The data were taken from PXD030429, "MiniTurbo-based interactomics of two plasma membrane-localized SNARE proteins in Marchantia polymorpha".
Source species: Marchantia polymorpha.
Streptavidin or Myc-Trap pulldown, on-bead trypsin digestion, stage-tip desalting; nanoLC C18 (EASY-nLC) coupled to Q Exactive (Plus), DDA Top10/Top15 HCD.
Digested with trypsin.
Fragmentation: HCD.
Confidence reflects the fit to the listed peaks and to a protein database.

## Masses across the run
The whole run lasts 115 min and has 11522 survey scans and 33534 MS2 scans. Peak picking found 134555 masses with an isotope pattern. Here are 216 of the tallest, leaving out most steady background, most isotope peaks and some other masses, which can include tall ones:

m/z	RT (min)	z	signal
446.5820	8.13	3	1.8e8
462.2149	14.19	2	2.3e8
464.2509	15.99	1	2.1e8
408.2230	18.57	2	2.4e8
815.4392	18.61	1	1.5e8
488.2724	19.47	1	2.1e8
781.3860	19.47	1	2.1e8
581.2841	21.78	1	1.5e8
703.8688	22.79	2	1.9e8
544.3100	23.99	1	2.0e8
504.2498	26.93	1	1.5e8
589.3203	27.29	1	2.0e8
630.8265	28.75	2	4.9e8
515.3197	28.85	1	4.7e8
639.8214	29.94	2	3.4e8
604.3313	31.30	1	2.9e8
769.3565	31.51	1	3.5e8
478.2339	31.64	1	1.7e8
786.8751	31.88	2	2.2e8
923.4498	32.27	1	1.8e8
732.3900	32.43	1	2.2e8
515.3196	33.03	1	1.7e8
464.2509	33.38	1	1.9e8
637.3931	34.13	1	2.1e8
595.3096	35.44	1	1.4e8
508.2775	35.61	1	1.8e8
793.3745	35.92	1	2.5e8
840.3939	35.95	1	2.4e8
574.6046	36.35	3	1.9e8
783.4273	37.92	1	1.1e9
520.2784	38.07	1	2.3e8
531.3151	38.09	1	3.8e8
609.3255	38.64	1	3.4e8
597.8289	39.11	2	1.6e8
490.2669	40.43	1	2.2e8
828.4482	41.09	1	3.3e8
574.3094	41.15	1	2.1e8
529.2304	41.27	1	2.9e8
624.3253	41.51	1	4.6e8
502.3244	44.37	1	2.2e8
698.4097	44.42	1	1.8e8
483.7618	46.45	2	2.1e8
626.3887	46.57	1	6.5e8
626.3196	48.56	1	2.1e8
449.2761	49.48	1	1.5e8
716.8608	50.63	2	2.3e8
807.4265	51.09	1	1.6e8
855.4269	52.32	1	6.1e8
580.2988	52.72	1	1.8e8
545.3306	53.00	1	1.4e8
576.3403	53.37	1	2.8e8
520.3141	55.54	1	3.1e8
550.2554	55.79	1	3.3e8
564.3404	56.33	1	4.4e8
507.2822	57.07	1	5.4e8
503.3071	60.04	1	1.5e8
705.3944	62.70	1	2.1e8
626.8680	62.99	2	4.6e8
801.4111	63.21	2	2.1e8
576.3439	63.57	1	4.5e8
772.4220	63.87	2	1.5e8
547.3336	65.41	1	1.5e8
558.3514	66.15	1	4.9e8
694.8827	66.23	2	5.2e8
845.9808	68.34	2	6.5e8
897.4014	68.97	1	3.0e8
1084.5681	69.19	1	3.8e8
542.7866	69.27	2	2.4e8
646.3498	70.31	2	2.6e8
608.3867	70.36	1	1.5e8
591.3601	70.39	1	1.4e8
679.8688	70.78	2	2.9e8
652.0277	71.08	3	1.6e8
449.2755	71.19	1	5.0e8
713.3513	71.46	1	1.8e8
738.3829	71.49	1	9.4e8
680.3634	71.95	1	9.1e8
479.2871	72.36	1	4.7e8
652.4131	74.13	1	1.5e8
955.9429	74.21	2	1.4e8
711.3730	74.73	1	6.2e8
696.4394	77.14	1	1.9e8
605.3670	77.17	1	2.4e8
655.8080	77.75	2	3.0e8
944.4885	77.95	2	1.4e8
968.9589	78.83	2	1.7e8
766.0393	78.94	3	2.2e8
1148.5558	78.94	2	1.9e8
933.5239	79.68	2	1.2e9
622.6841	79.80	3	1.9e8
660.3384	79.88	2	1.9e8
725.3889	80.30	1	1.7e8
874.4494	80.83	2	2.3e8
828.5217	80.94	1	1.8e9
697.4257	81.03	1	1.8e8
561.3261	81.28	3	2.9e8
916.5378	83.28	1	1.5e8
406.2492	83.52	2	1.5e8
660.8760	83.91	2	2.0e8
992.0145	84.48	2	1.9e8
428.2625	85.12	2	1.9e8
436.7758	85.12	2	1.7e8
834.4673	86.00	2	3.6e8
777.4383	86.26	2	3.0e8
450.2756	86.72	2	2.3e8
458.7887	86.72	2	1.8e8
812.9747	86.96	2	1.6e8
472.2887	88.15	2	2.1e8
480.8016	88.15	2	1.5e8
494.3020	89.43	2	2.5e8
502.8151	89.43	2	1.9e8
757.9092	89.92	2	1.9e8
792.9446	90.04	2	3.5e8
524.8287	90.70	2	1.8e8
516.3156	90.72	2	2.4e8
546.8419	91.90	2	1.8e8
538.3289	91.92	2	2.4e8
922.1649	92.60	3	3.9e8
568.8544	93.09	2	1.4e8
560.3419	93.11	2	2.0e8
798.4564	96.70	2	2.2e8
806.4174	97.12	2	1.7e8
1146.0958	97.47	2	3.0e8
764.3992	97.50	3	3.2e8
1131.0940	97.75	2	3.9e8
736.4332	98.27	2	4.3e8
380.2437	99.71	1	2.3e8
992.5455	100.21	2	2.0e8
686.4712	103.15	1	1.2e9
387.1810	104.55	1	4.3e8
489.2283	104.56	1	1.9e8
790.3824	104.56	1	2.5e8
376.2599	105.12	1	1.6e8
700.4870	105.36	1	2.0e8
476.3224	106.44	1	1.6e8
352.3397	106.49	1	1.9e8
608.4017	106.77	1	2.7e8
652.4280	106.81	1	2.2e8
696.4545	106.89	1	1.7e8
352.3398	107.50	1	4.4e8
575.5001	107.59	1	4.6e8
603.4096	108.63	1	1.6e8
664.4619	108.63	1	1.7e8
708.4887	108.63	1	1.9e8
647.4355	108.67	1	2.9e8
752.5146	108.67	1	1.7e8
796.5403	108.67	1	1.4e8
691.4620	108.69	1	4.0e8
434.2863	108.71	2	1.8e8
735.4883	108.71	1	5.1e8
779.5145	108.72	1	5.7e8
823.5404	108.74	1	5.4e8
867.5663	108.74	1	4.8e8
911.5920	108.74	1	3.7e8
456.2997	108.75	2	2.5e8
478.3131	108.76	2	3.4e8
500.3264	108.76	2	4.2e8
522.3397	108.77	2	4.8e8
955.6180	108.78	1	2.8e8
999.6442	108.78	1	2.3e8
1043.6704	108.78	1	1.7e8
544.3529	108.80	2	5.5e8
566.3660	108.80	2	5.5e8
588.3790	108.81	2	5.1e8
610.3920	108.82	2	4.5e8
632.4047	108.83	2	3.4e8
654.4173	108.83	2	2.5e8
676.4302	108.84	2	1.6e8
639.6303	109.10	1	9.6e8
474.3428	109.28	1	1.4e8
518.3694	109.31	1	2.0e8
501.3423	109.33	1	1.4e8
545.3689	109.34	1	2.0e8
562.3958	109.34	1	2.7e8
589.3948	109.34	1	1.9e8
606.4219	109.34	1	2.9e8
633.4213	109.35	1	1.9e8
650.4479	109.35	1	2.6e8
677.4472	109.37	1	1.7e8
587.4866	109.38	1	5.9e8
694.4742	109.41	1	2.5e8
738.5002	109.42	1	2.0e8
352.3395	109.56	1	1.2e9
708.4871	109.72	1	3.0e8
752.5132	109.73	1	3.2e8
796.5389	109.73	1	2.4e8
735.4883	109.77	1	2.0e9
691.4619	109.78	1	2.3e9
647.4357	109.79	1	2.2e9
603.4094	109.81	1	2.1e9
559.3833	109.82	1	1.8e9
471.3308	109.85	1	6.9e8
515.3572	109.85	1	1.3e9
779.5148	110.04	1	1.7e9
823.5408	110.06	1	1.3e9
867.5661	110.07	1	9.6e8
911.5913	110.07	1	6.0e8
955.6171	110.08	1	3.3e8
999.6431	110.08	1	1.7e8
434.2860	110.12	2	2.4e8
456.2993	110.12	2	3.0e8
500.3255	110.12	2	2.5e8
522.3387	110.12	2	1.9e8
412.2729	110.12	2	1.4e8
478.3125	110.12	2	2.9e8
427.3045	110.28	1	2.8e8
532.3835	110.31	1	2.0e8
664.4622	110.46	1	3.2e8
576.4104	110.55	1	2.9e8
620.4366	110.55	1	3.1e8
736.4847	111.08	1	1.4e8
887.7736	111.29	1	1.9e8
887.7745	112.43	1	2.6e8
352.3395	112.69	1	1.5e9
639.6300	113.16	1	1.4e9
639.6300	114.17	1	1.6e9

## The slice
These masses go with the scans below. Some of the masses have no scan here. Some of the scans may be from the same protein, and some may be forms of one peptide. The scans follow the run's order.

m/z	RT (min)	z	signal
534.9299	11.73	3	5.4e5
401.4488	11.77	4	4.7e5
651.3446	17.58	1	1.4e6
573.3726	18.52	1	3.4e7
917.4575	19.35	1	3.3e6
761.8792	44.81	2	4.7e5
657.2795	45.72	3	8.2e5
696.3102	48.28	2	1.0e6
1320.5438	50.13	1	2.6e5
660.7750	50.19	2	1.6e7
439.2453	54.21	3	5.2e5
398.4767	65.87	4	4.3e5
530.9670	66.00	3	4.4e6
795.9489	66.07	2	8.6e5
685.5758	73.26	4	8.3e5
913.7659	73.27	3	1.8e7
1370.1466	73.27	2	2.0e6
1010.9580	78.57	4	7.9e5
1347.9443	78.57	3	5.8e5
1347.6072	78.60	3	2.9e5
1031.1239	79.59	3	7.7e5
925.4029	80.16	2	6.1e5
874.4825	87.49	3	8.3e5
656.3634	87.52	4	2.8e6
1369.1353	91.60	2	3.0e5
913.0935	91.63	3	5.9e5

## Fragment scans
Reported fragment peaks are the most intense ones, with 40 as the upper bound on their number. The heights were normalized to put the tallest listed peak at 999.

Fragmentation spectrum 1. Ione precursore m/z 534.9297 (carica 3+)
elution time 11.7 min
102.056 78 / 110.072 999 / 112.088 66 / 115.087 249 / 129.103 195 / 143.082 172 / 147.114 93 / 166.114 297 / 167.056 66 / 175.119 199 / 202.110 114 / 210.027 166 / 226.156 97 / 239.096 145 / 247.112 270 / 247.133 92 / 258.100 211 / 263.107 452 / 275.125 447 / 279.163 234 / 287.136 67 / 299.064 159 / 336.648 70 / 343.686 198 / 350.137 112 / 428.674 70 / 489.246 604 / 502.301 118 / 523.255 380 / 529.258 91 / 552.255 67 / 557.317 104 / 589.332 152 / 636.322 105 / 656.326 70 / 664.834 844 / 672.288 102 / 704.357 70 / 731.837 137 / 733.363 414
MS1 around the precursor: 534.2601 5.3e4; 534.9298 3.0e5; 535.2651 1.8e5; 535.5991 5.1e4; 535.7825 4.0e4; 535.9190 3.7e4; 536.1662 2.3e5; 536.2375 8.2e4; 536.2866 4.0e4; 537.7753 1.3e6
Labelled peaks: 175.119 [y1], 166.114 [y2++], 557.317 [y4], 279.163 [y4++], 343.686 [y5++], 636.322 [y11++], 664.834 [y12++], 733.363 [y13++], 489.246 [y13+++], 275.125 [b2], 656.326 [y12-NH3++], 672.288 [b7-NH3], 336.648 [b7-NH3++], 247.133 [a2], 529.258 [prec-NH3+++], 102.056 [imm(E)], 110.072 [imm(H)], 112.088 [imm(R-NH3)]
Putative IDs: {"HHGSNGVVEEPERR": "99%"}
Source protein: Ubiquitin-like protease family profile domain-containing protein (MARPO_0025s0054, A0A2R6XB60)

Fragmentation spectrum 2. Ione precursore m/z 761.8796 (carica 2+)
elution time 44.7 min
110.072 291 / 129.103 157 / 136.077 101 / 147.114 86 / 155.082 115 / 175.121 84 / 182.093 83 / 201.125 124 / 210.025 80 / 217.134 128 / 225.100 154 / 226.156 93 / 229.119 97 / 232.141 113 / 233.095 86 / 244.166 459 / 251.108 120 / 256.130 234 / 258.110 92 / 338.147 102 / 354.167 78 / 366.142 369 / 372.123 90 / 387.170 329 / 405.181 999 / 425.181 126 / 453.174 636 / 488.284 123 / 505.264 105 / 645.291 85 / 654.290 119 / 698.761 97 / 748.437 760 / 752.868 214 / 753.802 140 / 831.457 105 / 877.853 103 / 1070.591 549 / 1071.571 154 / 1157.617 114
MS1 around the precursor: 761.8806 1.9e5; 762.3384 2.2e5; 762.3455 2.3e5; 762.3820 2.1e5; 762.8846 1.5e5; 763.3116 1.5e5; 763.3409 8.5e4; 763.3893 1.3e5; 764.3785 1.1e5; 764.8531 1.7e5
Labelled peaks: 147.114 [y1], 505.264 [y5], 831.457 [y9], 1070.591 [y12], 1157.617 [y13], 366.142 [b3], 453.174 [b4], 129.103 [y1-H2O], 201.125 [y2-NH3], 338.147 [a3], 425.181 [a4], 752.868 [prec-H2O++], 256.130 [SPA internal], 110.072 [imm(H)]
Putative IDs: {"(ac)-ADHSPAAGGVIGETAK": "90%"}
Source protein: Pathogen-related protein (AXG93_2623s1010, A0A176VDQ5)

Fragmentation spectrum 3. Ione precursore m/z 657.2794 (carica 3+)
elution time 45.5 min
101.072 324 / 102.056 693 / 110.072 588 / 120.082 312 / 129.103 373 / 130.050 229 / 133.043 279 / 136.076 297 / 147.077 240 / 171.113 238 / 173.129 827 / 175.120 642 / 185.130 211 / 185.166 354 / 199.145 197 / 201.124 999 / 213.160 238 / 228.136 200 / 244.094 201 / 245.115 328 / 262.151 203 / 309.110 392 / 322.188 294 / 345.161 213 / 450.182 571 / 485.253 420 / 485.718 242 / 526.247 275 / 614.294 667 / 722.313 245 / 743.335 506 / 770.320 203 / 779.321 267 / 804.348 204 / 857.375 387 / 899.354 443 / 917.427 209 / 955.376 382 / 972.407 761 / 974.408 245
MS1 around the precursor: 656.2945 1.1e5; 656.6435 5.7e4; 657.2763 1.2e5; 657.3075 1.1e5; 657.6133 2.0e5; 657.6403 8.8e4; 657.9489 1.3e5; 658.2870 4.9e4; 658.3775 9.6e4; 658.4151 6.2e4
Labelled peaks: 175.120 [y1], 322.188 [y2], 485.253 [y3], 614.294 [y4], 743.335 [y5], 857.375 [y6], 972.407 [y7], 526.247 [b4], 770.320 [b6], 899.354 [b7], 450.182 [b7++], 955.376 [y7-NH3], 244.094 [NE internal], 102.056 [imm(E)], 110.072 [imm(H)], 120.082 [imm(F)], 136.076 [imm(Y)]
Putative IDs: {"HKMEDEEVDNEEYFR": "99%"}
Source protein: Peptidase C14 caspase domain-containing protein (AXG93_237s1000, A0A176VKF0)

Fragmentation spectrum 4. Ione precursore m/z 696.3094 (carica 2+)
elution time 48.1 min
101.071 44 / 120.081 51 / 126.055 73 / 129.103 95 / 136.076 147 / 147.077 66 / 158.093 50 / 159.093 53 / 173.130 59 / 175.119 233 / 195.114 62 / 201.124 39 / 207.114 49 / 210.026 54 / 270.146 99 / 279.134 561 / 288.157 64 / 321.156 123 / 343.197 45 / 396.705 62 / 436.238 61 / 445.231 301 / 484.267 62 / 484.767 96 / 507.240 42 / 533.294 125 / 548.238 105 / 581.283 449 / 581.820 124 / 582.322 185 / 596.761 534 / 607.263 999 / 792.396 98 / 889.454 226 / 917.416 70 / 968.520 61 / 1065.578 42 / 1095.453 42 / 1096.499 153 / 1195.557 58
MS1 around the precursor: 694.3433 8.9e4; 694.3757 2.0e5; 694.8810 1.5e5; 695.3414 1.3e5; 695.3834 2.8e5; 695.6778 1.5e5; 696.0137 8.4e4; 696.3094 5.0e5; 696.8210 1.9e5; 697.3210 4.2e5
Labelled peaks: none made
Putative IDs: no reliable match

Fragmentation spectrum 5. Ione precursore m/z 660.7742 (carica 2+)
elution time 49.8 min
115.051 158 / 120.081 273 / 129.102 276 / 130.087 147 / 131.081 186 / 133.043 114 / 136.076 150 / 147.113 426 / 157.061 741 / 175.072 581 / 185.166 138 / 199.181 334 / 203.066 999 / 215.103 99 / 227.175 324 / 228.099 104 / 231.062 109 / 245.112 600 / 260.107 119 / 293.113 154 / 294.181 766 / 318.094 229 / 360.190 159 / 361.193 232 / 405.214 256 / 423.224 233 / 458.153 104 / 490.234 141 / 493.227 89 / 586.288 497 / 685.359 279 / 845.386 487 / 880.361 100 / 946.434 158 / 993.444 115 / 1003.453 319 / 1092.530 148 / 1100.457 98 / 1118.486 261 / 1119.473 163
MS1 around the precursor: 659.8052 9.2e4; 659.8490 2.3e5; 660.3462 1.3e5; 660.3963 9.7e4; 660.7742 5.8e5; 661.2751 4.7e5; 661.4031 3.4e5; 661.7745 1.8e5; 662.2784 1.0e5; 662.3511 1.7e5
Labelled peaks: 147.113 [y1], 294.181 [y2], 423.224 [y3], 586.288 [y4], 685.359 [y5], 845.386 [y6], 946.434 [y7], 1003.453 [y8], 1118.486 [y9], 203.066 [b2], 318.094 [b3], 129.102 [y1-H2O], 130.087 [y1-NH3], 405.214 [y3-H2O], 493.227 [y8-H2O++], 458.153 [b5-H2O], 175.072 [a2], 231.062 [DD internal], 260.107 [C(cam)V internal], 293.113 [YE internal], 120.081 [imm(F)], 133.043 [imm(C(cam))], 136.076 [imm(Y)]
Putative IDs: {"SDDGTC(cam)VYEFK": "99%"}
Source protein: Ribulose bisphosphate carboxylase/oxygenase activase, chloroplastic (AXG93_3242s1460, A0A176WIP6)

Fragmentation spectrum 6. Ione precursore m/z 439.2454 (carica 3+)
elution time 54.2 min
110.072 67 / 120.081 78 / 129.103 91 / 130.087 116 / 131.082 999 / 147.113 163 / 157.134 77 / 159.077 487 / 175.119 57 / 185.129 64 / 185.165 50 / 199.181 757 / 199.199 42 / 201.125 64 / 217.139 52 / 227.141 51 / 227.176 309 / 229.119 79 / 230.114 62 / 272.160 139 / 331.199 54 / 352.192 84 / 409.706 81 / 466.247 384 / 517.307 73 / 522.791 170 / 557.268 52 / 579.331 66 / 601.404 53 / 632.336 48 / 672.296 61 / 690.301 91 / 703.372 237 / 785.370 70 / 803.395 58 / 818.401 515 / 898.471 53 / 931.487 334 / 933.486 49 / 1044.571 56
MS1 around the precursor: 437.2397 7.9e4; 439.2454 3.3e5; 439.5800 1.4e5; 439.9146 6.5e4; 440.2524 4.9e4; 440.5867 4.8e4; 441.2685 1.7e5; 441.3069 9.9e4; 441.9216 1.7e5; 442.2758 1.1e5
Labelled peaks: 147.113 [y1], 517.307 [y4], 632.336 [y5], 703.372 [y6], 352.192 [y6++], 818.401 [y7], 409.706 [y7++], 931.487 [y8], 466.247 [y8++], 1044.571 [y9], 522.791 [y9++], 579.331 [y10++], 159.077 [b2], 272.160 [b3], 129.103 [y1-H2O], 130.087 [y1-NH3], 131.082 [a2], 157.134 [AL-CO internal], 185.129 [AL internal], 199.181 [LL-CO internal], 201.125 [LD-CO internal], 227.176 [LL internal], 229.119 [LD internal]
Putative IDs: {"SALLLDADRVDK": "99%"}
Source protein: 50S ribosomal protein L31 (AXG93_167s1390, A0A176WNA1)

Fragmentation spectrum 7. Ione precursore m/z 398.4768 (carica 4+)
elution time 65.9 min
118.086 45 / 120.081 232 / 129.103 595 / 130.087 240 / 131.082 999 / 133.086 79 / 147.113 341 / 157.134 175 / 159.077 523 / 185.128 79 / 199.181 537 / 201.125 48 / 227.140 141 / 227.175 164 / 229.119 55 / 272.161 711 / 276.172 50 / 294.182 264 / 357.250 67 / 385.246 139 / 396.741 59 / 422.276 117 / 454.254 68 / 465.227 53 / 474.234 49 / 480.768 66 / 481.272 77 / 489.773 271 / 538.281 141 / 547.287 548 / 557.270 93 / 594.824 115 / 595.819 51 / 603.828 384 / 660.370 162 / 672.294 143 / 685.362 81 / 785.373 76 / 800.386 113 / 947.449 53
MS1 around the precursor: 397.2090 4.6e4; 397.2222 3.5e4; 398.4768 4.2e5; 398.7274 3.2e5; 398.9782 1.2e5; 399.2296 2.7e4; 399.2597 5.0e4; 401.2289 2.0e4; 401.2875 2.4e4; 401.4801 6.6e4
Relative to scan 6, this peptide measures about 275.16 Da heavier. Recurring here: that scan's b2, b3 and y1. Moved by the same mass, divided by the ion's charge: that scan's y6++ to 489.773 (y8++ here), y7++ to 547.287 (y9++ here), y8++ to 603.828 (y10++ here), y9++ to 660.370 (y11++ here).
Labelled peaks: 147.113 [y1], 294.182 [y2], 422.276 [y3], 396.741 [y6++], 454.254 [y7++], 489.773 [y8++], 547.287 [y9++], 603.828 [y10++], 660.370 [y11++], 159.077 [b2], 272.161 [b3], 385.246 [b4], 129.103 [y1-H2O], 130.087 [y1-NH3], 276.172 [y2-H2O], 480.768 [y8-H2O++], 538.281 [y9-H2O++], 594.824 [y10-H2O++], 131.082 [a2], 357.250 [a4], 157.134 [AL-CO internal], 185.128 [AL internal], 199.181 [LL-CO internal], 201.125 [LD-CO internal], 227.175 [LL internal], 229.119 [LD internal], 120.081 [imm(F)], 481.272 [y8-H2O++ 13C]
Putative IDs: {"SALLLDADRVDKFK": "99%"}
Source protein: 50S ribosomal protein L31 (AXG93_167s1390, A0A176WNA1)

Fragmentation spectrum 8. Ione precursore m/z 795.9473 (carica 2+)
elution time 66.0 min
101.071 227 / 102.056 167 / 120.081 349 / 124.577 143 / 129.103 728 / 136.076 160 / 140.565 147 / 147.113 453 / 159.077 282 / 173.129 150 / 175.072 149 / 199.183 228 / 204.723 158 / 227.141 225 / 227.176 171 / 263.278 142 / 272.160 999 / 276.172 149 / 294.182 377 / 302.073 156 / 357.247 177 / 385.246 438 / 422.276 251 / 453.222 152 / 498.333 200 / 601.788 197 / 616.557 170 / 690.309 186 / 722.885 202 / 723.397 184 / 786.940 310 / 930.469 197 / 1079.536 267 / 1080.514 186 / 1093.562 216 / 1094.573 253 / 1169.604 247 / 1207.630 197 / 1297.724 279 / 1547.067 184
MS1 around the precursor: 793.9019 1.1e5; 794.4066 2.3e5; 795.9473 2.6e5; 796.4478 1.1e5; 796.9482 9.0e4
Same neutral mass as scan 7, in a different charge state and at about the same time. Shared peaks include scan 7's b2, b3, b4, y1, y2 and y3.
Labelled peaks: 147.113 [y1], 294.182 [y2], 422.276 [y3], 1093.562 [y9], 159.077 [b2], 272.160 [b3], 385.246 [b4], 498.333 [b5], 1169.604 [b11], 1297.724 [b12], 722.885 [b13++], 129.103 [y1-H2O], 276.172 [y2-H2O], 786.940 [prec-H2O++], 199.183 [LL-CO internal], 227.176 [LL internal], 120.081 [imm(F)], 1094.573 [y9 13C]
Putative IDs: {"SALLLDADRVDKFK": "99%"}
Source protein: 50S ribosomal protein L31 (AXG93_167s1390, A0A176WNA1)

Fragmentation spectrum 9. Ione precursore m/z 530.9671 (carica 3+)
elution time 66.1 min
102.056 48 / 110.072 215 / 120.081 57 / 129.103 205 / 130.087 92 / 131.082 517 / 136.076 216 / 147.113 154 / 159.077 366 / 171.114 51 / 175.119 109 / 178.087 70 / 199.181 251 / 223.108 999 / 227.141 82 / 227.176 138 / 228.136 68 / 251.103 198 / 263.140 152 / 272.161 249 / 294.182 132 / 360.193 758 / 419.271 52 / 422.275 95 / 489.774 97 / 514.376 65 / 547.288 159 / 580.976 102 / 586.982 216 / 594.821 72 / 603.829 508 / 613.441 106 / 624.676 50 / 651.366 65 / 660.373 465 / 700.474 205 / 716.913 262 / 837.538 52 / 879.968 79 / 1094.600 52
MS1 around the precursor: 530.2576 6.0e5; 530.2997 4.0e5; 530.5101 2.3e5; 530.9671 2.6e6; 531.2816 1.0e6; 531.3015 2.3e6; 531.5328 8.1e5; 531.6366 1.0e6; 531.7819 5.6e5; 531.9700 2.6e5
Same neutral mass as scan 8, in a different charge state and at about the same time. Shared peaks include that scan's b2, b3, y1, y2 and y3.
Labelled peaks: 147.113 [y1], 294.182 [y2], 422.275 [y3], 489.774 [y8++], 547.288 [y9++], 603.829 [y10++], 660.373 [y11++], 716.913 [y12++], 159.077 [b2], 272.161 [b3], 129.103 [y1-H2O], 130.087 [y1-NH3], 594.821 [y10-H2O++], 651.366 [y11-H2O++], 131.082 [a2], 199.181 [LL-CO internal], 227.176 [LL internal], 120.081 [imm(F)]
Putative IDs: {"SALLLDADRVDKFK": "99%"}
Source protein: 50S ribosomal protein L31 (AXG93_167s1390, A0A176WNA1)

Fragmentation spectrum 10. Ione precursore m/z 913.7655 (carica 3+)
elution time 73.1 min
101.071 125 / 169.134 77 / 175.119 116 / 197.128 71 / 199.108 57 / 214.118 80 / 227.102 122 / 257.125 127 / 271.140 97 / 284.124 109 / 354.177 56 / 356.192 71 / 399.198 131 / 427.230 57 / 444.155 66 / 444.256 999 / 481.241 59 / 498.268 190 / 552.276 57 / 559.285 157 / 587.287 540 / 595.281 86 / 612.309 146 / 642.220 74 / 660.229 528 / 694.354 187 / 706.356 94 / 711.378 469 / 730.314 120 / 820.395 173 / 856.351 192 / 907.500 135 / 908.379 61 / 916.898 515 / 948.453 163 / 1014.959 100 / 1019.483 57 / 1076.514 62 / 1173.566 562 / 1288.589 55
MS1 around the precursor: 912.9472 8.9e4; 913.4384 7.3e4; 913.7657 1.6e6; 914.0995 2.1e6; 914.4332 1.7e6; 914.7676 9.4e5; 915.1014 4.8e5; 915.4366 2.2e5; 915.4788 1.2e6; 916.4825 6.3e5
Labelled peaks: 175.119 [y1], 444.256 [y4], 559.285 [y5], 706.356 [y6], 820.395 [y7], 948.453 [y8], 1019.483 [y9], 1076.514 [y10], 1173.566 [y11], 587.287 [y11++], 1288.589 [y12], 916.898 [y17++], 1014.959 [y19++], 271.140 [b3], 399.198 [b4], 498.268 [b5], 612.309 [b6], 711.378 [b7], 907.500 [b9], 427.230 [y4-NH3], 214.118 [y4-NH3++], 908.379 [y17-NH3++], 481.241 [b5-NH3], 595.281 [b6-NH3], 694.354 [b7-NH3], 169.134 [VP-CO internal], 197.128 [VP internal], 199.108 [PT internal], 227.102 [PE internal], 257.125 [QQ internal], 284.124 [PEG internal], 354.177 [PGAQ internal], 356.192 [QQV internal], 444.155 [PEGC(cam) internal], 660.229 [PEGC(cam)TD internal], 101.071 [imm(Q)]
Putative IDs: {"AAQQVNVPVPEGC(cam)TDPGAQNFDPTAR": "99%"}
Source protein: Ribulose bisphosphate carboxylase/oxygenase activase, chloroplastic (AXG93_3242s1460, A0A176WIP6)

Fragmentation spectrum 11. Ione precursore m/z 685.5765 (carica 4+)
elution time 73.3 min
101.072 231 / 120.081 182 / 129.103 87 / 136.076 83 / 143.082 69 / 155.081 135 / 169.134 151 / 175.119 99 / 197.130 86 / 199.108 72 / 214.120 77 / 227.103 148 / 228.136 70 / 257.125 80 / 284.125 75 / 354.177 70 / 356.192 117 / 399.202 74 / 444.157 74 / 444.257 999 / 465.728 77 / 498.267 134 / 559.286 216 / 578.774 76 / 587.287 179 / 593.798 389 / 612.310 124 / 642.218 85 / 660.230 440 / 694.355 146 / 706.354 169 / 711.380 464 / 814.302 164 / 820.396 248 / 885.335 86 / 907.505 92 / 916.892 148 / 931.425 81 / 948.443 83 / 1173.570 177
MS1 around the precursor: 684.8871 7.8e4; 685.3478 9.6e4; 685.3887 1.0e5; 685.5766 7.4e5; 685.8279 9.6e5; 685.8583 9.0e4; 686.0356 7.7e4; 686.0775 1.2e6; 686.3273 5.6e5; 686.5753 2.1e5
The same neutral mass as scan 10, at another charge and at about the same time. Recurring here: scan 10's y1, y4, y5, y6, y7, y11, y11++ and y17++.
Labelled peaks: 175.119 [y1], 444.257 [y4], 559.286 [y5], 706.354 [y6], 820.396 [y7], 1173.570 [y11], 587.287 [y11++], 916.892 [y17++], 143.082 [b2], 399.202 [b4], 498.267 [b5], 612.310 [b6], 711.380 [b7], 907.505 [b9], 214.120 [y4-NH3++], 931.425 [y8-NH3], 465.728 [y8-H2O++], 578.774 [y11-NH3++], 694.355 [b7-NH3], 155.081 [PG internal], 169.134 [VP-CO internal], 197.130 [VP internal], 199.108 [PT internal], 227.103 [PE internal], 228.136 [QV internal], 257.125 [QQ internal], 284.125 [PEG internal], 354.177 [PGAQ internal], 356.192 [QQV internal], 444.157 [PEGC(cam) internal], 660.230 [PEGC(cam)TD internal], 101.072 [imm(Q)], 120.081 [imm(F)]
Putative IDs: {"AAQQVNVPVPEGC(cam)TDPGAQNFDPTAR": "99%"}
Source protein: Ribulose bisphosphate carboxylase/oxygenase activase, chloroplastic (AXG93_3242s1460, A0A176WIP6)

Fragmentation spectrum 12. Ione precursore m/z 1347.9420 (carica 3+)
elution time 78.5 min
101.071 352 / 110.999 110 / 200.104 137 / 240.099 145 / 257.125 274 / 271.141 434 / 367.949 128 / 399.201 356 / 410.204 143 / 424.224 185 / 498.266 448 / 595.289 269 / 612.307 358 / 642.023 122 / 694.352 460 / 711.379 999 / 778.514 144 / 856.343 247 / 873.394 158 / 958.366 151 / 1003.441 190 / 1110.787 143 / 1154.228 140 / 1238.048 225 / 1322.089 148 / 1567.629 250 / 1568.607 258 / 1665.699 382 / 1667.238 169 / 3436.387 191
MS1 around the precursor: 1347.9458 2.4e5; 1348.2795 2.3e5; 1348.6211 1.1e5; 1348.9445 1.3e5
Labelled peaks: 1003.441 [y8], 873.394 [y15++], 1238.048 [y22++], 1567.629 [y28++], 1665.699 [y30++], 271.141 [b3], 399.201 [b4], 498.266 [b5], 612.307 [b6], 711.379 [b7], 595.289 [b6-NH3], 694.352 [b7-NH3], 200.104 [AQ internal], 257.125 [QQ internal], 101.071 [imm(Q)]
Putative IDs: {"AAQQVNVPVPEGC(cam)TDPGAQNFDPTARSDDGTC(cam)VYEFK with an M+1 precursor": "90%"}
Source protein: Ribulose bisphosphate carboxylase/oxygenase activase, chloroplastic (AXG93_3242s1460, A0A176WIP6)

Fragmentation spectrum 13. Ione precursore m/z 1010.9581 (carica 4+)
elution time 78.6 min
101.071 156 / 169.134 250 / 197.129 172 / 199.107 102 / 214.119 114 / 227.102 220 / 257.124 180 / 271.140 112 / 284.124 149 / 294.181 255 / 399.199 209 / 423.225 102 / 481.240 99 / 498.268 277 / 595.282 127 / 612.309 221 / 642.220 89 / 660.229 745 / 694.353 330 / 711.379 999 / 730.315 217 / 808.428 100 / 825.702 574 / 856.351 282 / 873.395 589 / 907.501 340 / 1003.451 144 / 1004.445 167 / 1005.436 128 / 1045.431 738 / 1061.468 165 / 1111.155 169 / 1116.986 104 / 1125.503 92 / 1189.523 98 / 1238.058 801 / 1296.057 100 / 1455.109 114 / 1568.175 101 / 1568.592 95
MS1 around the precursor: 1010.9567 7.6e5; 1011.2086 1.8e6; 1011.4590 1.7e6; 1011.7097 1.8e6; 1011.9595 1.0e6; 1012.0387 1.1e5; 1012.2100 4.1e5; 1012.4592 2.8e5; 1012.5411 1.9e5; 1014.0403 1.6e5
Compared with scan 11, the neutral mass is about 1301.53 Da heavier. Recurring here: scan 11's b4, b5, b6, b7 and b9. Shifted by that mass, divided by the ion's charge: scan 11's y11++ to 1238.058 (y22++ here).
Labelled peaks: 294.181 [y2], 423.225 [y3], 1003.451 [y8], 873.395 [y15++], 1004.445 [y17++], 1061.468 [y18++], 1125.503 [y19++], 1189.523 [y21++], 1238.058 [y22++], 825.702 [y22+++], 271.140 [b3], 399.199 [b4], 498.268 [b5], 612.309 [b6], 711.379 [b7], 808.428 [b8], 907.501 [b9], 730.315 [y12-NH3++], 1116.986 [y19-NH3++], 481.240 [b5-NH3], 595.282 [b6-NH3], 694.353 [b7-NH3], 169.134 [VP-CO internal], 197.129 [VP internal], 199.107 [PT internal], 214.119 [VN internal], 227.102 [PE internal], 257.124 [QQ internal], 284.124 [PEG internal], 660.229 [PEGC(cam)TD internal], 101.071 [imm(Q)]
Putative IDs: {"AAQQVNVPVPEGC(cam)TDPGAQNFDPTARSDDGTC(cam)VYEFK": "90%"}
Source protein: Ribulose bisphosphate carboxylase/oxygenase activase, chloroplastic (AXG93_3242s1460, A0A176WIP6)

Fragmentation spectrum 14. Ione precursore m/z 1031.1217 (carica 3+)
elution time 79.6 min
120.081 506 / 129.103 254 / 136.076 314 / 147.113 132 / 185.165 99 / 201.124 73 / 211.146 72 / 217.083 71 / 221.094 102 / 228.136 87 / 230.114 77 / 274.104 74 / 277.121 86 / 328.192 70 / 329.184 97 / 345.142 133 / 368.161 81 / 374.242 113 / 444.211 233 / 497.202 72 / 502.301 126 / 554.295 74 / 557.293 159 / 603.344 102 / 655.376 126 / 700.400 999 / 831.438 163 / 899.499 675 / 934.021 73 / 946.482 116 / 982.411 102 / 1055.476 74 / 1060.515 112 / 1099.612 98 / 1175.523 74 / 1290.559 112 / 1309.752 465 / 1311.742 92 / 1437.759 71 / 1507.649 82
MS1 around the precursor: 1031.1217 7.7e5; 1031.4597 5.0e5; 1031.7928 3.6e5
Labelled peaks: 147.113 [y1], 374.242 [y3], 502.301 [y5], 603.344 [y6], 700.400 [y7], 831.438 [y8], 946.482 [y9], 1060.515 [y10], 1175.523 [y11], 1290.559 [y12], 221.094 [b2], 368.161 [b3], 497.202 [b4], 982.411 [b8], 129.103 [y1-H2O], 217.083 [TD internal], 228.136 [NI internal], 230.114 [TGA internal], 277.121 [FE internal], 554.295 [PTGANI internal], 120.081 [imm(F)], 136.076 [imm(Y)]
Putative IDs: {"YGFEEENIKLMTDTEDDNDMPTGANIK with an M+1 precursor": "80%", "YGFEEEN(deam)IKLMTDTEDDNDMPTGANIK": "15%"}
Source protein: Peptidase C14 caspase domain-containing protein (AXG93_237s1000, A0A176VKF0)

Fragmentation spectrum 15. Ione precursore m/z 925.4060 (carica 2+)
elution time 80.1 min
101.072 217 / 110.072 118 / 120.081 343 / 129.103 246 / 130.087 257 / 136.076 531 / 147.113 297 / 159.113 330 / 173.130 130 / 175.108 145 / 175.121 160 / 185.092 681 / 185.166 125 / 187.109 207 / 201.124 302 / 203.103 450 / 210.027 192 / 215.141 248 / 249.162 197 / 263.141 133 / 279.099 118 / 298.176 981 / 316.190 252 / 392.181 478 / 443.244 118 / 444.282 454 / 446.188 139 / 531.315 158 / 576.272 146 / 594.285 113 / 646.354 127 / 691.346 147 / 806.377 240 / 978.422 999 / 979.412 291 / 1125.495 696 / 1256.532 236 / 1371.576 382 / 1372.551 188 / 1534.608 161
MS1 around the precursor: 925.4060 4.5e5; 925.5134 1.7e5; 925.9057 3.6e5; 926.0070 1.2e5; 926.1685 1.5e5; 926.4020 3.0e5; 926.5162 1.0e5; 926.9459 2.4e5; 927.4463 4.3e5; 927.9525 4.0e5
Labelled peaks: 147.113 [y1], 444.282 [y4], 531.315 [y5], 691.346 [y6], 806.377 [y7], 978.422 [y9], 1125.495 [y10], 1256.532 [y11], 1371.576 [y12], 1534.608 [y13], 203.103 [b2], 316.190 [b3], 594.285 [b5], 129.103 [y1-H2O], 130.087 [y1-NH3], 185.092 [b2-H2O], 298.176 [b3-H2O], 576.272 [b5-H2O], 175.108 [a2], 173.130 [TV-CO internal], 201.124 [TV internal], 215.141 [TL internal], 279.099 [YD internal], 392.181 [LYD internal], 120.081 [imm(F)], 136.076 [imm(Y)]
Putative IDs: {"TTLYDMFGDDC(cam)SPTVK": "99%"}
Source protein: Peptidase C14 caspase domain-containing protein (AXG93_237s1000, A0A176VKF0)

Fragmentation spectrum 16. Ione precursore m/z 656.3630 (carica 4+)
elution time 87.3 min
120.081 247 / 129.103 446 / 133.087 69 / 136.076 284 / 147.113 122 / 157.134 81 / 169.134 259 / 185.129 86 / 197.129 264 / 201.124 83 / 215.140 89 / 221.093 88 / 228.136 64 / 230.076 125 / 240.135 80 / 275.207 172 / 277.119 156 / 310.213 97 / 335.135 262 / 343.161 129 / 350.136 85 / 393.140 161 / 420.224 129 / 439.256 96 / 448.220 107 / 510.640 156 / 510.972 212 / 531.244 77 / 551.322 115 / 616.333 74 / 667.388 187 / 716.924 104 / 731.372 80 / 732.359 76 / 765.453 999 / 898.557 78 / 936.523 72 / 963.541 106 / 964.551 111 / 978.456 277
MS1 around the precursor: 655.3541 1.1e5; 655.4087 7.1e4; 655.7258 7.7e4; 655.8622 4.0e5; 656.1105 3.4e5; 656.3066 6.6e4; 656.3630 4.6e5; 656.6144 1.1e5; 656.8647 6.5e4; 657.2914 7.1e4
Labelled peaks: 147.113 [y1], 275.207 [y2], 551.322 [y4], 963.541 [y8], 667.388 [y11++], 716.924 [y12++], 765.453 [y13++], 510.640 [y13+++], 936.523 [y16++], 221.093 [b2], 335.135 [b3], 448.220 [b4], 978.456 [b9], 129.103 [y1-H2O], 731.372 [b7-H2O], 732.359 [b7-NH3], 420.224 [a4], 169.134 [PV-CO internal], 197.129 [PV internal], 201.124 [LS internal], 215.140 [TL internal], 228.136 [NL internal], 230.076 [ND internal], 277.119 [FE internal], 310.213 [IPV internal], 343.161 [LND internal], 439.256 [PVLE internal], 120.081 [imm(F)], 136.076 [imm(Y)], 510.972 [y13+++ 13C], 964.551 [y8 13C]
Putative IDs: {"YGNLSTLNDIPVLEKGEIIFEKK with an M+2 precursor": "99%"}
Source protein: 50S ribosomal protein L31 (AXG93_167s1390, A0A176WNA1)

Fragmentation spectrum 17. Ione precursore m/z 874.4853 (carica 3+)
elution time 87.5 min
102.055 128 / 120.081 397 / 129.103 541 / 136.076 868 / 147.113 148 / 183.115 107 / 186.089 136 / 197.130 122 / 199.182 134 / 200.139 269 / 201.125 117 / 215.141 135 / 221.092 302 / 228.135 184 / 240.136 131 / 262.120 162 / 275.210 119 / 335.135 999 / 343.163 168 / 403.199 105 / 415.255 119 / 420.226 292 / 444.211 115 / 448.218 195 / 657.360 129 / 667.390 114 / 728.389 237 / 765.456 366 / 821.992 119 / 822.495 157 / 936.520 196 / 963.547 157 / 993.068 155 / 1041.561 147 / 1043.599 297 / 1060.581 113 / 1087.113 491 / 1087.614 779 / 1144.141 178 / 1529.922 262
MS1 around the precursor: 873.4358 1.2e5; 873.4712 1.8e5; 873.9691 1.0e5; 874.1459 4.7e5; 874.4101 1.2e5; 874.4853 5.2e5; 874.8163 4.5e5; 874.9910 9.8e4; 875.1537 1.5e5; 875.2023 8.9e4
Labelled peaks: 147.113 [y1], 275.210 [y2], 963.547 [y8], 667.390 [y11++], 1529.922 [y13], 765.456 [y13++], 821.992 [y14++], 936.520 [y16++], 993.068 [y17++], 1043.599 [y18++], 1087.113 [y19++], 221.092 [b2], 335.135 [b3], 448.218 [b4], 129.103 [y1-H2O], 420.226 [a4], 183.115 [LS-H2O internal], 197.130 [PV internal], 200.139 [NL-CO internal], 201.125 [LS internal], 215.141 [TL internal], 228.135 [NL internal], 343.163 [LND internal], 415.255 [LSTL internal], 444.211 [TLND internal], 102.055 [imm(E)], 120.081 [imm(F)], 136.076 [imm(Y)], 822.495 [y14++ 13C], 1087.614 [y19++ 13C]
Putative IDs: {"YGNLSTLNDIPVLEKGEIIFEKK with an M+1 precursor": "99%"}
Source protein: 50S ribosomal protein L31 (AXG93_167s1390, A0A176WNA1)

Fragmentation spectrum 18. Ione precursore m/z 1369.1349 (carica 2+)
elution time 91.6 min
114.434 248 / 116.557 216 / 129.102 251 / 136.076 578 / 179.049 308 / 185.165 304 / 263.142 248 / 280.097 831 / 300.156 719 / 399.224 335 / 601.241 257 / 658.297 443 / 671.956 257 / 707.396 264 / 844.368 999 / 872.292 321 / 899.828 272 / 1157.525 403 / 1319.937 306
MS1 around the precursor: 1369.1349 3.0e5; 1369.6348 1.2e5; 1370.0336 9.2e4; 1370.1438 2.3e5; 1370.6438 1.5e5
Labelled peaks: 263.142 [y2], 658.297 [y6], 844.368 [y7], 1157.525 [y10], 300.156 [b3], 399.224 [b4], 136.076 [imm(Y)]
Putative IDs: {"GELVMSTGGTQNEYIVDVWSGNHPF": "90%"}
Source protein: 50S ribosomal protein L31 (AXG93_167s1390, A0A176WNA1)

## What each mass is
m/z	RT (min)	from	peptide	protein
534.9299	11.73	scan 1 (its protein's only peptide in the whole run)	HHGSNGVVEEPERR	Ubiquitin-like protease family profile domain-containing protein (A0A2R6XB60) (rests on one peptide)
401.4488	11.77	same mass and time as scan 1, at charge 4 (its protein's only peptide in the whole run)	HHGSNGVVEEPERR	Ubiquitin-like protease family profile domain-containing protein (A0A2R6XB60) (rests on one peptide)
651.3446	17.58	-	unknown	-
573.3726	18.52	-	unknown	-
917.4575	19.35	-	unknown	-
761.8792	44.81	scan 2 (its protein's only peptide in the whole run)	(ac)-ADHSPAAGGVIGETAK	Pathogen-related protein (A0A176VDQ5) (rests on one peptide)
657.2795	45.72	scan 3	HKMEDEEVDNEEYFR	Peptidase C14 caspase domain-containing protein (A0A176VKF0)
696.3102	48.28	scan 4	unknown	-
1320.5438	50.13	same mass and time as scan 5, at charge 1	SDDGTC(cam)VYEFK	Ribulose bisphosphate carboxylase/oxygenase activase, chloroplastic (A0A176WIP6)
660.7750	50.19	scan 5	SDDGTC(cam)VYEFK	Ribulose bisphosphate carboxylase/oxygenase activase, chloroplastic (A0A176WIP6)
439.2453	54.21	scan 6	SALLLDADRVDK	50S ribosomal protein L31 (A0A176WNA1)
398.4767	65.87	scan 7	SALLLDADRVDKFK	50S ribosomal protein L31 (A0A176WNA1)
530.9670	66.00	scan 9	SALLLDADRVDKFK	50S ribosomal protein L31 (A0A176WNA1)
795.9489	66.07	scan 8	SALLLDADRVDKFK	50S ribosomal protein L31 (A0A176WNA1)
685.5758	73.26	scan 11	AAQQVNVPVPEGC(cam)TDPGAQNFDPTAR	Ribulose bisphosphate carboxylase/oxygenase activase, chloroplastic (A0A176WIP6)
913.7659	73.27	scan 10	AAQQVNVPVPEGC(cam)TDPGAQNFDPTAR	Ribulose bisphosphate carboxylase/oxygenase activase, chloroplastic (A0A176WIP6)
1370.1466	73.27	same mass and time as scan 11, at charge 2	AAQQVNVPVPEGC(cam)TDPGAQNFDPTAR	Ribulose bisphosphate carboxylase/oxygenase activase, chloroplastic (A0A176WIP6)
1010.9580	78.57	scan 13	AAQQVNVPVPEGC(cam)TDPGAQNFDPTARSDDGTC(cam)VYEFK	Ribulose bisphosphate carboxylase/oxygenase activase, chloroplastic (A0A176WIP6)
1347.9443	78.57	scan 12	AAQQVNVPVPEGC(cam)TDPGAQNFDPTARSDDGTC(cam)VYEFK with an M+1 precursor	Ribulose bisphosphate carboxylase/oxygenase activase, chloroplastic (A0A176WIP6)
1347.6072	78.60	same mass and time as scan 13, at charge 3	AAQQVNVPVPEGC(cam)TDPGAQNFDPTARSDDGTC(cam)VYEFK	Ribulose bisphosphate carboxylase/oxygenase activase, chloroplastic (A0A176WIP6)
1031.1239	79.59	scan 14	YGFEEENIKLMTDTEDDNDMPTGANIK with an M+1 precursor (uncertain)	Peptidase C14 caspase domain-containing protein (A0A176VKF0)
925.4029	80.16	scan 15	TTLYDMFGDDC(cam)SPTVK	Peptidase C14 caspase domain-containing protein (A0A176VKF0)
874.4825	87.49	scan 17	YGNLSTLNDIPVLEKGEIIFEKK with an M+1 precursor	50S ribosomal protein L31 (A0A176WNA1)
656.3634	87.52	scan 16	YGNLSTLNDIPVLEKGEIIFEKK with an M+2 precursor	50S ribosomal protein L31 (A0A176WNA1)
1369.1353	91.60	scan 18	GELVMSTGGTQNEYIVDVWSGNHPF	50S ribosomal protein L31 (A0A176WNA1)
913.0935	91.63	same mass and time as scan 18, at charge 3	GELVMSTGGTQNEYIVDVWSGNHPF	50S ribosomal protein L31 (A0A176WNA1)

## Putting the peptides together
- Scans 3, 14 and 15: 3 peptides of Peptidase C14 caspase domain-containing protein (AXG93_237s1000, A0A176VKF0). These scans cover residues 37-63, 210-225 and 261-275 of its 389 residues.
- Scans 5, 10, 11, 12 and 13: 3 peptides of Ribulose bisphosphate carboxylase/oxygenase activase, chloroplastic (AXG93_3242s1460, A0A176WIP6). These scans cover residues 441-477 of its 479 residues.
- Scans 6, 7, 8, 9, 16, 17 and 18: 4 peptides of 50S ribosomal protein L31 (AXG93_167s1390, A0A176WNA1). These scans cover residues 59-83, 89-102 and 105-127 of its 137 residues.